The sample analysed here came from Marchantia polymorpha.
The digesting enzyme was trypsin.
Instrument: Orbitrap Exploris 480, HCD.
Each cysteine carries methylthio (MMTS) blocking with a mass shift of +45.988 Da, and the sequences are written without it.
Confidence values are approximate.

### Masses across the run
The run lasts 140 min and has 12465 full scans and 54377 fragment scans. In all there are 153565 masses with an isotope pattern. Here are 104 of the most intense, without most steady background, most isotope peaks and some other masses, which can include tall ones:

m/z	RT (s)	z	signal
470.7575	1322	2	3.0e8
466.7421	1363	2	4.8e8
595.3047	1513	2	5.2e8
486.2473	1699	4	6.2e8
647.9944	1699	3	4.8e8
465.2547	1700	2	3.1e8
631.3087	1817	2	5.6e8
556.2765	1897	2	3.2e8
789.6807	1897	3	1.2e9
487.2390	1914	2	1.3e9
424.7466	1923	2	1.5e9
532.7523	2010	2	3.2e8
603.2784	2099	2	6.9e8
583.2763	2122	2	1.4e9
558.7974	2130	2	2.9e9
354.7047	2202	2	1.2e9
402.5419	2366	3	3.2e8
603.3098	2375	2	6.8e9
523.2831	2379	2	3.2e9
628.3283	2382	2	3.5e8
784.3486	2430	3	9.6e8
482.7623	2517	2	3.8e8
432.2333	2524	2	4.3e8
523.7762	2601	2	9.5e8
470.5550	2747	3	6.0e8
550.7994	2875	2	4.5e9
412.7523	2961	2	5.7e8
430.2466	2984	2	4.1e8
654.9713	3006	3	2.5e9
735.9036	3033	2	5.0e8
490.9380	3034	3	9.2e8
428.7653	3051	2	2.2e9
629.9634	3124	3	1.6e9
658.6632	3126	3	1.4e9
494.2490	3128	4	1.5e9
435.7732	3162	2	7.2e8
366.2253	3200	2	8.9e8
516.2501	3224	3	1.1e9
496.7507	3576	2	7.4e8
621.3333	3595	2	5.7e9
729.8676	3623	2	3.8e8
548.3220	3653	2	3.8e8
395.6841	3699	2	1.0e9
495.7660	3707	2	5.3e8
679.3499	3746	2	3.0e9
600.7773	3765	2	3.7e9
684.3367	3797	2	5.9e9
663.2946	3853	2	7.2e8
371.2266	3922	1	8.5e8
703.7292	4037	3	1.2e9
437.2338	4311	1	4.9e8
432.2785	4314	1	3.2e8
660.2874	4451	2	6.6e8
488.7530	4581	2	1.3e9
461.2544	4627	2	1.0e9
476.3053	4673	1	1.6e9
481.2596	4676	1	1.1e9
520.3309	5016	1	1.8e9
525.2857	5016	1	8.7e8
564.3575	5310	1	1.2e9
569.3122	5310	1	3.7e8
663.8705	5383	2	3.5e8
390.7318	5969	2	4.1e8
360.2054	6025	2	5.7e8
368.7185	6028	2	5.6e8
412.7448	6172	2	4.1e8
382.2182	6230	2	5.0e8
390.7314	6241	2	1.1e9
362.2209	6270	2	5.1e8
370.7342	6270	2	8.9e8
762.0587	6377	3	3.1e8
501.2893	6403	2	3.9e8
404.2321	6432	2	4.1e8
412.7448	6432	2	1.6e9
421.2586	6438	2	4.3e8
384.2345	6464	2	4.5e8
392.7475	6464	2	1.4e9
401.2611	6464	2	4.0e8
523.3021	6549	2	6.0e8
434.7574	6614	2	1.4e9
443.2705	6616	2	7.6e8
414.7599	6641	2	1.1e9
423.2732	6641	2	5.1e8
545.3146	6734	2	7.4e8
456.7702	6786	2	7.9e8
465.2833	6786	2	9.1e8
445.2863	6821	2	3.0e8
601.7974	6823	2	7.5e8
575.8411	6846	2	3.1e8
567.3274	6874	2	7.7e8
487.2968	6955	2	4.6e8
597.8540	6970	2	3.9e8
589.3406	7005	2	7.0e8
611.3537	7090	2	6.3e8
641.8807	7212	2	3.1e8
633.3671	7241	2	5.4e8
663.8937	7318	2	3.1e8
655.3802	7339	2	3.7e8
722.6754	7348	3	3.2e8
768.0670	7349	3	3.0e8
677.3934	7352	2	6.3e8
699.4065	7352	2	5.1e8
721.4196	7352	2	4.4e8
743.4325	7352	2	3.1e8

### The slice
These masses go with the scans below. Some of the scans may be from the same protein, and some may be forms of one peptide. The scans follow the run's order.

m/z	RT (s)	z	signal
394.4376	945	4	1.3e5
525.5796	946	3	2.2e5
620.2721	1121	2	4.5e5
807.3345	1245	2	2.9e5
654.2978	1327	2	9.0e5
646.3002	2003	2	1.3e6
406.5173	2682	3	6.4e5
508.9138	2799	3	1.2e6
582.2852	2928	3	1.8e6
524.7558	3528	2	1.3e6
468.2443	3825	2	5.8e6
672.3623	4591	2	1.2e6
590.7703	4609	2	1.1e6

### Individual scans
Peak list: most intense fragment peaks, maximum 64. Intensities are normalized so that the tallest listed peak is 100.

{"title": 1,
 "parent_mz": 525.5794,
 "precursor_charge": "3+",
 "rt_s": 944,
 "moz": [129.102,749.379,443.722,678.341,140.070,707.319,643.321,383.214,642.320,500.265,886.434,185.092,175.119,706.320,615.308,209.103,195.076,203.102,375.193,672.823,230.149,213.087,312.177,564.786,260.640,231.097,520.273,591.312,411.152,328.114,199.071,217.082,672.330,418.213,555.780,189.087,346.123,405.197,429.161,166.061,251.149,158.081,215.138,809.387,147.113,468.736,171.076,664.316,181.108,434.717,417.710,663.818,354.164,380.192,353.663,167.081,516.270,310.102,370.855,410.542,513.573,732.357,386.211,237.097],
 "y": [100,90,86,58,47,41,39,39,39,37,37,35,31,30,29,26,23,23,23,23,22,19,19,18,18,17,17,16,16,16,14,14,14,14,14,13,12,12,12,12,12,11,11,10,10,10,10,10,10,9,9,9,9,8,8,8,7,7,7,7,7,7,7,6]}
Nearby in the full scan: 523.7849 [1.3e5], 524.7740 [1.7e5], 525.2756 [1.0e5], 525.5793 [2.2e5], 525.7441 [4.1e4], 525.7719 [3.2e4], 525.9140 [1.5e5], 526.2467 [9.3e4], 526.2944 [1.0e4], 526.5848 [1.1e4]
Call: ETDTEIHASAHAHR
Probability: 99%
Peak annotations: {"175.119": "y1+", "181.108": "HA-CO internal", "189.087": "TD-CO internal", "199.071": "TD-H2O internal", "203.102": "a2+", "209.103": "HA internal", "213.087": "b2-H2O+", "217.082": "TD internal", "231.097": "b2+", "251.149": "IH internal", "260.640": "y4++", "312.177": "y2+", "328.114": "b3-H2O+", "346.123": "b3+", "375.193": "y7++", "380.192": "EIH internal", "383.214": "y3+", "410.542": "y11+++", "429.161": "b4-H2O+", "434.717": "y8-H2O++", "443.722": "y8++", "500.265": "y9++", "520.273": "y4+", "555.780": "y10-H2O++", "564.786": "y10++", "591.312": "y5+", "615.308": "y11++", "663.818": "y12-H2O++", "664.316": "y12-H2O++ 13C", "672.823": "y12++", "678.341": "y6+", "732.357": "y7-NH3+", "749.379": "y7+", "886.434": "y8+"}

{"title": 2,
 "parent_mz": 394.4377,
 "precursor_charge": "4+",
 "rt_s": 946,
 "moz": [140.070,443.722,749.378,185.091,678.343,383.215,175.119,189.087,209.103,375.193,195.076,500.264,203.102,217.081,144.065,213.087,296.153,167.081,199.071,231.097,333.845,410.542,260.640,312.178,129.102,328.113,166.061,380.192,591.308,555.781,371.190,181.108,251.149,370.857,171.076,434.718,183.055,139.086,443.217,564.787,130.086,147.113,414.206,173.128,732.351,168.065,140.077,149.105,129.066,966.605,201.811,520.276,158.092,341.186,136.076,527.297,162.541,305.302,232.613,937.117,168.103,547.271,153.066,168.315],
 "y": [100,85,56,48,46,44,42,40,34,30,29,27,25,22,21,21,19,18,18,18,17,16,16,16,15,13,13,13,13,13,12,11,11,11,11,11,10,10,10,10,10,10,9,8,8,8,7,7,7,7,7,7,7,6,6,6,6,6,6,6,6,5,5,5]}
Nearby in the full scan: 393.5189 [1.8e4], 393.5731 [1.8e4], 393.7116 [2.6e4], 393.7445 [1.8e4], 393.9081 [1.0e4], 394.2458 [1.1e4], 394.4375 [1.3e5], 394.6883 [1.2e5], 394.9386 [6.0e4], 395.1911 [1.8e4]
The same neutral mass as scan 1, in a different charge state and at about the same time. Recurring here: scan 1's y5+, y6+, y7+, y7++, y8++, y9++, y10++ and y11+++.
Call: ETDTEIHASAHAHR
Probability: 99%
Peak annotations: {"158.092": "y1-NH3+", "175.119": "y1+", "181.108": "HA-CO internal", "189.087": "TD-CO internal", "199.071": "TD-H2O internal", "203.102": "a2+", "209.103": "HA internal", "213.087": "b2-H2O+", "217.081": "TD internal", "231.097": "b2+", "251.149": "IH internal", "260.640": "y4++", "296.153": "y8+++", "312.178": "y2+", "328.113": "b3-H2O+", "333.845": "y9+++", "375.193": "y7++", "380.192": "EIH internal", "383.215": "y3+", "410.542": "y11+++", "434.718": "y8-H2O++", "443.722": "y8++", "500.264": "y9++", "520.276": "y4+", "555.781": "y10-H2O++", "564.787": "y10++", "591.308": "y5+", "678.343": "y6+", "732.351": "y7-NH3+", "749.378": "y7+"}

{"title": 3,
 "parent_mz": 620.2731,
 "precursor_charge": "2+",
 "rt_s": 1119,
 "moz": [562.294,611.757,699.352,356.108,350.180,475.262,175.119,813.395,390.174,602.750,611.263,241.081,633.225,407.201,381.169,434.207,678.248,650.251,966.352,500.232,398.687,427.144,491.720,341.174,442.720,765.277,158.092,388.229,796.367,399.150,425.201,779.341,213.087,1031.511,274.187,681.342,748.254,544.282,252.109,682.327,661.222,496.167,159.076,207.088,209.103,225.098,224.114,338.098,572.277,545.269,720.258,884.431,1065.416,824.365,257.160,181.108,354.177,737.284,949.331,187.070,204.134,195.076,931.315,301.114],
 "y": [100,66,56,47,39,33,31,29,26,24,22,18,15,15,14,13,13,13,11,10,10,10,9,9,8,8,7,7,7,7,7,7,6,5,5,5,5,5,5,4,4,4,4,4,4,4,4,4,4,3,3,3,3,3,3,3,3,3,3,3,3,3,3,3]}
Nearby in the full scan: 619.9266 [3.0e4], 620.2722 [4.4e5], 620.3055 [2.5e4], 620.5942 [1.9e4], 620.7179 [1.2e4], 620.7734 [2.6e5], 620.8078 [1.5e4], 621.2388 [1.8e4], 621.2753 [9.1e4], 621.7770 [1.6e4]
Call: (pyro)-QEDANHSSNVR
Probability: 90%
Peak annotations: {"158.092": "y1-NH3+", "159.076": "DA-CO internal", "175.119": "y1+", "187.070": "DA internal", "207.088": "HS-H2O internal", "213.087": "a2+", "224.114": "NH-CO internal", "225.098": "HS internal", "241.081": "b2+", "252.109": "NH internal", "257.160": "y2-NH3+", "274.187": "y2+", "301.114": "DAN internal", "338.098": "b3-H2O+", "341.174": "y6-H2O++", "350.180": "y6++", "356.108": "b3+", "388.229": "y3+", "398.687": "y7-NH3++", "399.150": "a4+", "407.201": "y7++", "427.144": "b4+", "434.207": "y8-NH3++", "442.720": "y8++", "475.262": "y4+", "491.720": "y9-NH3++", "500.232": "y9++", "544.282": "y5-H2O+", "545.269": "y5-NH3+", "562.294": "y5+", "611.263": "precursor-H2O++", "611.757": "precursor-NH3++", "650.251": "a6+", "661.222": "b6-NH3+", "678.248": "b6+", "681.342": "y6-H2O+", "682.327": "y6-NH3+", "699.352": "y6+", "737.284": "a7+", "748.254": "b7-NH3+", "765.277": "b7+", "796.367": "y7-NH3+", "813.395": "y7+", "884.431": "y8+", "949.331": "b9-NH3+", "966.352": "b9+", "1065.416": "b10+"}

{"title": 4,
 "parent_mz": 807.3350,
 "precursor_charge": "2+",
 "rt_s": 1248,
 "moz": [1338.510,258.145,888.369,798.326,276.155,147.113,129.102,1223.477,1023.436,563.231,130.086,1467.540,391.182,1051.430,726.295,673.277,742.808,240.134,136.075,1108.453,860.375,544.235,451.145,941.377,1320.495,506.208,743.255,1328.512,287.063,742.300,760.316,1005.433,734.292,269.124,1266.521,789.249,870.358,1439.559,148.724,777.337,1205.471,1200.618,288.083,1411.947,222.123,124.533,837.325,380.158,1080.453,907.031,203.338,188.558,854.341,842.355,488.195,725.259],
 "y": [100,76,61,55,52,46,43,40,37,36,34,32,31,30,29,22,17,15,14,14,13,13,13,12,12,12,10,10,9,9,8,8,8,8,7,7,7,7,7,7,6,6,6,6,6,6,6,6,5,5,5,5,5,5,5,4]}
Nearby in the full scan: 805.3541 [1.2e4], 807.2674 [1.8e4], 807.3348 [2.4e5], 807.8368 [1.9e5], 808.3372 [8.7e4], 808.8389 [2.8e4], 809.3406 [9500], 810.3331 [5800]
Call: EREEESQYGDDEK
Probability: 90%
Peak annotations: {"129.102": "y1-H2O+", "130.086": "y1-NH3+", "136.075": "immonium Y", "147.113": "y1+", "258.145": "y2-H2O+", "269.124": "b2-NH3+", "276.155": "y2+", "288.083": "GDD internal", "391.182": "y3+", "451.145": "YGDD internal", "488.195": "y4-H2O+", "506.208": "y4+", "544.235": "b4+", "563.231": "y5+", "673.277": "b5+", "726.295": "y6+", "742.300": "b6-H2O+", "742.808": "y12++", "760.316": "b6+", "798.326": "precursor-H2O++", "837.325": "y7-NH3+", "860.375": "a7+", "870.358": "b7-H2O+", "888.369": "b7+", "941.377": "y8+", "1023.436": "a8+", "1051.430": "b8+", "1080.453": "a9+", "1108.453": "b9+", "1205.471": "b10-H2O+", "1223.477": "b10+", "1320.495": "b11-H2O+", "1328.512": "y11+", "1338.510": "b11+", "1439.559": "a12+", "1467.540": "b12+"}

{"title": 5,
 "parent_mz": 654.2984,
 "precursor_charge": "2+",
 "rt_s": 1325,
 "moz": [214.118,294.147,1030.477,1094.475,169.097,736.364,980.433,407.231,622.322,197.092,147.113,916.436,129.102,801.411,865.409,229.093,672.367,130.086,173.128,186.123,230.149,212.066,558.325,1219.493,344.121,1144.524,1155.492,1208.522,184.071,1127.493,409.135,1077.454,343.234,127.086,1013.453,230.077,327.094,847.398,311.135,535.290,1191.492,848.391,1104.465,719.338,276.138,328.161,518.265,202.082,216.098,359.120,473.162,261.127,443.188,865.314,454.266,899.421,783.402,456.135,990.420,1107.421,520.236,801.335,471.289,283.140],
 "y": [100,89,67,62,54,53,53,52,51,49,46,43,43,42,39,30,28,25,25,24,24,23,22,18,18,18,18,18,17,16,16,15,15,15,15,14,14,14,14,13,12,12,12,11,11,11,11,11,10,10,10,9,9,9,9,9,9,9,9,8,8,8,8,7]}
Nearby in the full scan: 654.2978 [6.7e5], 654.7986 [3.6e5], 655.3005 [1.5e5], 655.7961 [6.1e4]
Call: VNNDENSQLM(ox)K
Probability: 99%
Peak annotations: {"129.102": "y1-H2O+", "130.086": "y1-NH3+", "147.113": "y1+", "184.071": "NS-H2O internal", "186.123": "a2+", "197.092": "b2-NH3+", "202.082": "NS internal", "214.118": "b2+", "216.098": "SQ internal", "229.093": "NN internal", "230.077": "ND internal", "230.149": "y2-CH4SO+", "261.127": "LM(ox) internal", "276.138": "y2-H2O+", "294.147": "y2+", "311.135": "b3-NH3+", "328.161": "b3+", "343.234": "y3-CH4SO+", "344.121": "NND internal", "359.120": "NDE internal", "407.231": "y3+", "443.188": "b4+", "471.289": "y4-CH4SO+", "473.162": "NNDE internal", "518.265": "y4-NH3+", "535.290": "y4+", "558.325": "y5-CH4SO+", "622.322": "y5+", "672.367": "y6-CH4SO+", "719.338": "y6-NH3+", "736.364": "y6+", "801.411": "y7-CH4SO+", "847.398": "y7-H2O+", "865.409": "y7+", "916.436": "y8-CH4SO+", "980.433": "y8+", "1030.477": "y9-CH4SO+", "1077.454": "y9-NH3+", "1094.475": "y9+", "1144.524": "y10-CH4SO+", "1191.492": "y10-NH3+", "1208.522": "y10+"}

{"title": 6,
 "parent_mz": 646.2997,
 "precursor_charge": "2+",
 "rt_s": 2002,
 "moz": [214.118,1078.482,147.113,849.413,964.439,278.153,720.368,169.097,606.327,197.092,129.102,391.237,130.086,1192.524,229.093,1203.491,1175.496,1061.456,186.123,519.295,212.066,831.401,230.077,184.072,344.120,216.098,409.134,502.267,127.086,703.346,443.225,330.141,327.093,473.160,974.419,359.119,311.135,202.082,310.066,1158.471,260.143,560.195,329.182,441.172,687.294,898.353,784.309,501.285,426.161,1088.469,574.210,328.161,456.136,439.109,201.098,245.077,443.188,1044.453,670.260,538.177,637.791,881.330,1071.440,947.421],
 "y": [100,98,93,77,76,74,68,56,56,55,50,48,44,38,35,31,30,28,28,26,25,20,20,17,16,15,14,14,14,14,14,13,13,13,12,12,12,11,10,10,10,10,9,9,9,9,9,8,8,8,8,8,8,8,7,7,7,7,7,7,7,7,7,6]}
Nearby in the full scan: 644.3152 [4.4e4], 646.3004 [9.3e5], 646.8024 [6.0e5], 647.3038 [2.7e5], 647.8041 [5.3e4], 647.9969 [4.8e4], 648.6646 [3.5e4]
Relative to scan 5, the neutral mass is about 16.00 Da lighter. The peaks in common include scan 5's b2+, b3+, b4+ and y1+. Shifted by that mass: scan 5's y2+ to 278.153, y3+ to 391.237, y4+ to 519.295, y5+ to 606.327, y6+ to 720.368.
Call: VNNDENSQLMK
Probability: 99%
Peak annotations: {"129.102": "y1-H2O+", "130.086": "y1-NH3+", "147.113": "y1+", "184.072": "NS-H2O internal", "186.123": "a2+", "197.092": "b2-NH3+", "201.098": "NN-CO internal", "202.082": "NS internal", "214.118": "b2+", "216.098": "SQ internal", "229.093": "NN internal", "230.077": "ND internal", "245.077": "DE internal", "260.143": "y2-H2O+", "278.153": "y2+", "311.135": "b3-NH3+", "328.161": "b3+", "329.182": "SQL internal", "330.141": "NSQ internal", "344.120": "NND internal", "359.119": "NDE internal", "391.237": "y3+", "426.161": "b4-NH3+", "443.188": "b4+", "443.225": "NSQL internal", "473.160": "NNDE internal", "501.285": "y4-H2O+", "502.267": "y4-NH3+", "519.295": "y4+", "606.327": "y5+", "637.791": "precursor-NH3++", "703.346": "y6-NH3+", "720.368": "y6+", "831.401": "y7-H2O+", "849.413": "y7+", "947.421": "y8-NH3+", "964.439": "y8+", "1061.456": "y9-NH3+", "1078.482": "y9+", "1175.496": "y10-NH3+", "1192.524": "y10+"}

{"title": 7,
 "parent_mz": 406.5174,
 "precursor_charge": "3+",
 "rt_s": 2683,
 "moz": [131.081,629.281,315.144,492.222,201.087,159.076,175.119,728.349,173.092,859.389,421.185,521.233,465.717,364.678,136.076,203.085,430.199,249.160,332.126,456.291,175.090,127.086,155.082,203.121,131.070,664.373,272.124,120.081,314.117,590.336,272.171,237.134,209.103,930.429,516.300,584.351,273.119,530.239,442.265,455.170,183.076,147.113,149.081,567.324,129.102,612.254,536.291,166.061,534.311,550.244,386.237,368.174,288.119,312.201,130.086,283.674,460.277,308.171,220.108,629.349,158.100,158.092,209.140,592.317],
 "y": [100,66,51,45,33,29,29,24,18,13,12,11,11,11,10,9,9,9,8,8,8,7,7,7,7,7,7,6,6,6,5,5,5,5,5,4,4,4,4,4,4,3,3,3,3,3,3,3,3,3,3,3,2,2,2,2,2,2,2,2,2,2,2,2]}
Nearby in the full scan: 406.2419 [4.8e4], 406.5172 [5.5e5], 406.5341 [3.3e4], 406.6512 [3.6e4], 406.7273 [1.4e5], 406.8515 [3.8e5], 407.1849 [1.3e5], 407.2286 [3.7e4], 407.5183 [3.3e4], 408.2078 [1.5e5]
Call: SAEAMVHAMDR
Probability: 99%
Peak annotations: {"131.081": "a2+", "158.092": "y1-NH3+", "159.076": "b2+", "173.092": "AE-CO internal", "175.090": "AM-CO internal", "175.119": "y1+", "183.076": "AE-H2O internal", "201.087": "AE internal", "203.085": "AM internal", "209.103": "HA internal", "209.140": "VH-CO internal", "237.134": "VH internal", "272.124": "AEA internal", "273.119": "y2-NH3+", "288.119": "b3+", "308.171": "VHA internal", "314.117": "EAM-H2O internal", "315.144": "y5++", "332.126": "EAM internal", "364.678": "y6++", "368.174": "MVH internal", "421.185": "y3+", "430.199": "y7++", "455.170": "HAMD internal", "465.717": "y8++", "492.222": "y4+", "521.233": "y9-H2O++", "530.239": "y9++", "612.254": "y5-NH3+", "629.281": "y5+", "728.349": "y6+", "859.389": "y7+", "930.429": "y8+"}

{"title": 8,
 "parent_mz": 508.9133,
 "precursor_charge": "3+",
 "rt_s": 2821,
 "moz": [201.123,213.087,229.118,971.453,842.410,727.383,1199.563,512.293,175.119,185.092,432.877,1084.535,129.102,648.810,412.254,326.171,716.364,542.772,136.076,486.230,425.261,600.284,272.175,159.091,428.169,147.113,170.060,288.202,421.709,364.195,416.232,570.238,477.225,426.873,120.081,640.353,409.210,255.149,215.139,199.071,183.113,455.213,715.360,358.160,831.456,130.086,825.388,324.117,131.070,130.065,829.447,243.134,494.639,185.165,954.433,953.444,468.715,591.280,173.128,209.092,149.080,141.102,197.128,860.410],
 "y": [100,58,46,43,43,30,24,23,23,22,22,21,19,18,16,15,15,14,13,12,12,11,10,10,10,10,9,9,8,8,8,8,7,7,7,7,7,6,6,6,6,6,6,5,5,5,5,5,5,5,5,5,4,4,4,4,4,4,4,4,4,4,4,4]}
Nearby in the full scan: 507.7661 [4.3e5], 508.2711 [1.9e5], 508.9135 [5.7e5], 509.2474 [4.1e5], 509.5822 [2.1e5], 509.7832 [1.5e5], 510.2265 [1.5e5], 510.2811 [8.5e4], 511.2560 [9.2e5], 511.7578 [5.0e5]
Call: VEPDLEDSQSHLR
Probability: 99%
Peak annotations: {"175.119": "y1+", "185.092": "PD-CO internal", "201.123": "a2+", "213.087": "PD internal", "215.139": "LE-CO internal", "229.118": "b2+", "243.134": "LE internal", "288.202": "y2+", "326.171": "b3+", "358.160": "DLE internal", "364.195": "y6++", "421.709": "y7++", "425.261": "y3+", "432.877": "y11+++", "455.213": "EPDL internal", "477.225": "y8-H2O++", "486.230": "y8++", "512.293": "y4+", "542.772": "y9++", "570.238": "PDLED internal", "591.280": "y10-H2O++", "600.284": "y10++", "640.353": "y5+", "648.810": "y11++", "727.383": "y6+", "825.388": "y7-NH3+", "842.410": "y7+", "953.444": "y8-H2O+", "954.433": "y8-NH3+", "971.453": "y8+", "1084.535": "y9+", "1199.563": "y10+"}

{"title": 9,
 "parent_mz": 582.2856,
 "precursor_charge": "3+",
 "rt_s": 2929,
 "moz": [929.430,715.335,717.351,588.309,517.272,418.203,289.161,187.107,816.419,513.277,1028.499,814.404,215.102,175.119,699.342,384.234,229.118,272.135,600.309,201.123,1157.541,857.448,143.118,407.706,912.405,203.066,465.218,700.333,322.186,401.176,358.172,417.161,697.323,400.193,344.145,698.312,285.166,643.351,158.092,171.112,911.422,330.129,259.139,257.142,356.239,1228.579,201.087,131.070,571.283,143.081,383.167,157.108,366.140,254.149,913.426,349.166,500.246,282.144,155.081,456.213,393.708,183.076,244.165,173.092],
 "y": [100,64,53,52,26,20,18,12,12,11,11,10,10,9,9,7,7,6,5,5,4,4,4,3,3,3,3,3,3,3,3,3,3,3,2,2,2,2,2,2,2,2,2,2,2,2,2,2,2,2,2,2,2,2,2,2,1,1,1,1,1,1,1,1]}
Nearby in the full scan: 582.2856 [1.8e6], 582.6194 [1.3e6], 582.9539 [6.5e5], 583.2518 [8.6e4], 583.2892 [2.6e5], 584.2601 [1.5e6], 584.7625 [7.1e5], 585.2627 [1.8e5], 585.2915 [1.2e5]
Call: RQVESDVDVEAVENR
Probability: 99%
Peak annotations: {"143.118": "AV-CO internal", "157.108": "y1-H2O+", "158.092": "y1-NH3+", "171.112": "AV internal", "173.092": "EA-CO internal", "175.119": "y1+", "183.076": "EA-H2O internal", "187.107": "DV-CO internal", "201.087": "EA internal", "201.123": "VE-CO internal", "203.066": "SD internal", "215.102": "DV internal", "229.118": "VE internal", "257.142": "b4++", "259.139": "y4++", "272.135": "y2-NH3+", "285.166": "b2+", "289.161": "y2+", "330.129": "DVD internal", "344.145": "DVE internal", "349.166": "b6-H2O++", "356.239": "a3+", "358.172": "b6++", "384.234": "b3+", "400.193": "y3-H2O+", "401.176": "y3-NH3+", "407.706": "b7++", "417.161": "SDVD internal", "418.203": "y3+", "456.213": "b8-H2O++", "465.218": "b8++", "500.246": "y4-NH3+", "513.277": "b4+", "517.272": "y4+", "571.283": "y5-NH3+", "588.309": "y5+", "600.309": "b5+", "697.323": "b6-H2O+", "698.312": "b6-NH3+", "699.342": "y6-H2O+", "715.335": "b6+", "717.351": "y6+", "814.404": "b7+", "816.419": "y7+", "911.422": "b8-H2O+", "912.405": "b8-NH3+", "929.430": "b8+", "1028.499": "b9+", "1157.541": "b10+", "1228.579": "b11+"}

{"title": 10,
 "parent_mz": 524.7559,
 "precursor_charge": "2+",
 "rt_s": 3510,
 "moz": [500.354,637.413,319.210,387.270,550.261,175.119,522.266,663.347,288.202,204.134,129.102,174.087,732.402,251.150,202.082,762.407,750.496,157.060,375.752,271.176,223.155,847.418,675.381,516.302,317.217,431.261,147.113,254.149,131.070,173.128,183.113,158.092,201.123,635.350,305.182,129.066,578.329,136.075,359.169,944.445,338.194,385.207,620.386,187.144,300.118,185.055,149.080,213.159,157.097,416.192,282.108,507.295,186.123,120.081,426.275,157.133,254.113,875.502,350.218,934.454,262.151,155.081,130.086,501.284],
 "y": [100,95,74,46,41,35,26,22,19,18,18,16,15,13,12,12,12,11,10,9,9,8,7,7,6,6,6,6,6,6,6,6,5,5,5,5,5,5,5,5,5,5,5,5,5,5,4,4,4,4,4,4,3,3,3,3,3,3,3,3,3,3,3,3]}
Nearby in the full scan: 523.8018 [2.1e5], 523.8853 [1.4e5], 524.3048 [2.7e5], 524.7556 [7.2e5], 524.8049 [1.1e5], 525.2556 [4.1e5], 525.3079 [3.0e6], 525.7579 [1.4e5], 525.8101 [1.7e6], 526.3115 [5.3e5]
Call: NSDGPFNIGK
Probability: 90%
Peak annotations: {"120.081": "immonium F", "129.102": "y1-H2O+", "130.086": "y1-NH3+", "147.113": "y1+", "174.087": "a2+", "185.055": "b2-NH3+", "186.123": "y2-H2O+", "202.082": "b2+", "204.134": "y2+", "317.217": "y3+", "338.194": "y6++", "431.261": "y4+", "578.329": "y5+", "675.381": "y6+", "732.402": "y7+", "934.454": "y9+"}

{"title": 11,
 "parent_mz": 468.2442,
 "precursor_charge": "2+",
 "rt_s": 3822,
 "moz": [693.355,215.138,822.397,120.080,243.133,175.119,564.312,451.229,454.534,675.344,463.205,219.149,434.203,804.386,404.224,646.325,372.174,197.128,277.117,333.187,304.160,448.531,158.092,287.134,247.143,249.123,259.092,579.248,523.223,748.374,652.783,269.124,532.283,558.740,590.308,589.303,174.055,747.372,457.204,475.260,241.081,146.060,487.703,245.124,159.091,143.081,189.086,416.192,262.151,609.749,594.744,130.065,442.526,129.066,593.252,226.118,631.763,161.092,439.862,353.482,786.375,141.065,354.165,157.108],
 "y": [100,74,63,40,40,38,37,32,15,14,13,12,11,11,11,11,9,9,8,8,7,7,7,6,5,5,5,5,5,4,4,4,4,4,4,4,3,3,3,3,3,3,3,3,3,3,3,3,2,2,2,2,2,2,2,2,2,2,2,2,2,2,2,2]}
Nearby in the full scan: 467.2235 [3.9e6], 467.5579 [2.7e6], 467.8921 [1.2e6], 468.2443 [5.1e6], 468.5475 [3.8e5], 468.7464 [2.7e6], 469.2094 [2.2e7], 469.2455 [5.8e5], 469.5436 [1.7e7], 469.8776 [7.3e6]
Call: LEEIFER
Probability: 99%
Peak annotations: {"120.080": "immonium F", "157.108": "y1-H2O+", "158.092": "y1-NH3+", "175.119": "y1+", "215.138": "a2+", "241.081": "EE-H2O internal", "243.133": "b2+", "249.123": "FE-CO internal", "259.092": "EE internal", "277.117": "FE internal", "287.134": "y2-NH3+", "304.160": "y2+", "354.165": "b3-H2O+", "372.174": "b3+", "434.203": "y3-NH3+", "451.229": "y3+", "564.312": "y4+", "675.344": "y5-H2O+", "693.355": "y5+", "804.386": "y6-H2O+", "822.397": "y6+"}

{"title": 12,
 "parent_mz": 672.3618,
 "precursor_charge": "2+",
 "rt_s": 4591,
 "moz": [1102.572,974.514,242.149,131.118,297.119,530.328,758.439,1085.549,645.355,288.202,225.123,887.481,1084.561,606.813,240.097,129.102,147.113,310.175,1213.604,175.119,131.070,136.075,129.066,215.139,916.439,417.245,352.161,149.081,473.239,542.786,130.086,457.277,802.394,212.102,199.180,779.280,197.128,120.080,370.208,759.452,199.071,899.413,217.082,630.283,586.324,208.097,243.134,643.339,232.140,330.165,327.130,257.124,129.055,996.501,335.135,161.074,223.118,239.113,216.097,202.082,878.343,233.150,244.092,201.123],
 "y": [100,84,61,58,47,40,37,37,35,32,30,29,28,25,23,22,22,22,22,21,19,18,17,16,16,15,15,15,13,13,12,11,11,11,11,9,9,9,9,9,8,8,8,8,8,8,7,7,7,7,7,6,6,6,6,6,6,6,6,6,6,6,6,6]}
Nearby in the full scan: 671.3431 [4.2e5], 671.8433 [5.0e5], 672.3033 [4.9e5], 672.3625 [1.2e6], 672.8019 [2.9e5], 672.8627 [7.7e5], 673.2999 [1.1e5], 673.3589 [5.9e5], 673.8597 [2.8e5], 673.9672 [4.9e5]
Call: LQQSELDIELR
Probability: 99%
Peak annotations: {"175.119": "y1+", "199.071": "SE-H2O internal", "215.139": "EL-CO internal", "216.097": "QS internal", "217.082": "SE internal", "225.123": "b2-NH3+", "242.149": "b2+", "243.134": "EL internal", "257.124": "QQ internal", "288.202": "y2+", "330.165": "SEL internal", "370.208": "b3+", "417.245": "y3+", "530.328": "y4+", "542.786": "y9-H2O++", "606.813": "y10-H2O++", "645.355": "y5+", "758.439": "y6+", "887.481": "y7+", "974.514": "y8+", "1084.561": "y9-H2O+", "1085.549": "y9-NH3+", "1102.572": "y9+", "1213.604": "y10-NH3+"}

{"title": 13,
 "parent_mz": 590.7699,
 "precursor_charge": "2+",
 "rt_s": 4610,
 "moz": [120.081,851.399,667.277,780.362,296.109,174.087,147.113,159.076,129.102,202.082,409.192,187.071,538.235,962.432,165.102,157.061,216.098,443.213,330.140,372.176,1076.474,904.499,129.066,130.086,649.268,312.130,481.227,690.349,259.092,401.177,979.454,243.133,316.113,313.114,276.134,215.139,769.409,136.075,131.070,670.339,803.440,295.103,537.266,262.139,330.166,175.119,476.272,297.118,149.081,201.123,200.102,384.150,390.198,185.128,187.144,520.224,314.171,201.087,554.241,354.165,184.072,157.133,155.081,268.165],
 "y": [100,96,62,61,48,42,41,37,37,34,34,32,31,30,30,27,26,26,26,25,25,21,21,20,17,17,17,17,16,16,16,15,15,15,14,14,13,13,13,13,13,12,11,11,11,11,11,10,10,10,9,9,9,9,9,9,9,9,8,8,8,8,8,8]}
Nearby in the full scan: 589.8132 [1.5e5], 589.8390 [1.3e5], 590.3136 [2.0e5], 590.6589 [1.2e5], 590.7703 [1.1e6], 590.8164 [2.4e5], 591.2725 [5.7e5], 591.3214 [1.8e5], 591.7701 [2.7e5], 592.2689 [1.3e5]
Call: NSQAIEELCK
Probability: 99%
Peak annotations: {"129.102": "y1-H2O+", "130.086": "y1-NH3+", "147.113": "y1+", "157.133": "AI-CO internal", "174.087": "a2+", "184.072": "b2-H2O+", "185.128": "AI internal", "200.102": "QA internal", "202.082": "b2+", "215.139": "IE-CO internal", "216.098": "SQ internal", "243.133": "IE internal", "259.092": "EE internal", "296.109": "y2+", "312.130": "b3-H2O+", "313.114": "b3-NH3+", "314.171": "AIE internal", "330.140": "b3+", "354.165": "IEE-H2O internal", "372.176": "IEE internal", "384.150": "b4-NH3+", "401.177": "b4+", "409.192": "y3+", "443.213": "AIEE internal", "481.227": "y8-H2O++", "520.224": "y4-H2O+", "538.235": "y4+", "649.268": "y5-H2O+", "667.277": "y5+", "780.362": "y6+", "851.399": "y7+", "962.432": "y8-NH3+", "979.454": "y8+"}

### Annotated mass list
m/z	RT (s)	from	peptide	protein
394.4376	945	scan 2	ETDTEIHASAHAHR	Uncharacterized protein (A0A176W730)
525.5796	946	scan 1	ETDTEIHASAHAHR	Uncharacterized protein (A0A176W730)
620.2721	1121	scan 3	(pyro)-QEDANHSSNVR	Uncharacterized protein (A0A176W730)
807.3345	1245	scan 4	EREEESQYGDDEK	Uncharacterized protein (A0A176W730)
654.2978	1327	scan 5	VNNDENSQLM(ox)K	Uncharacterized protein (A0A176W730)
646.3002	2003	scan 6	VNNDENSQLMK	Uncharacterized protein (A0A176W730)
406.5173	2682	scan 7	SAEAMVHAMDR	Uncharacterized protein (A0A176W730)
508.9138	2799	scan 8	VEPDLEDSQSHLR	Uncharacterized protein (A0A176W730)
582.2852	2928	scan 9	RQVESDVDVEAVENR	Uncharacterized protein (A0A176W730)
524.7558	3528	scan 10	NSDGPFNIGK	Uncharacterized protein (A0A176W730)
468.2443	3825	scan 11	LEEIFER	Uncharacterized protein (A0A176W730)
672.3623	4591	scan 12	LQQSELDIELR	Uncharacterized protein (A0A176W730)
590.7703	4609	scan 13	NSQAIEELCK	Uncharacterized protein (A0A176W730)

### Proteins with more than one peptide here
- Scans 1, 2, 3, 4, 5, 6, 7, 8, 9, 10, 11, 12 and 13: 11 peptides of Uncharacterized protein (AXG93_223s1080, A0A176W730). These scans cover residues 115-153, 192-211, 349-369, 382-403, 511-524 and 528-537 of its 551 residues.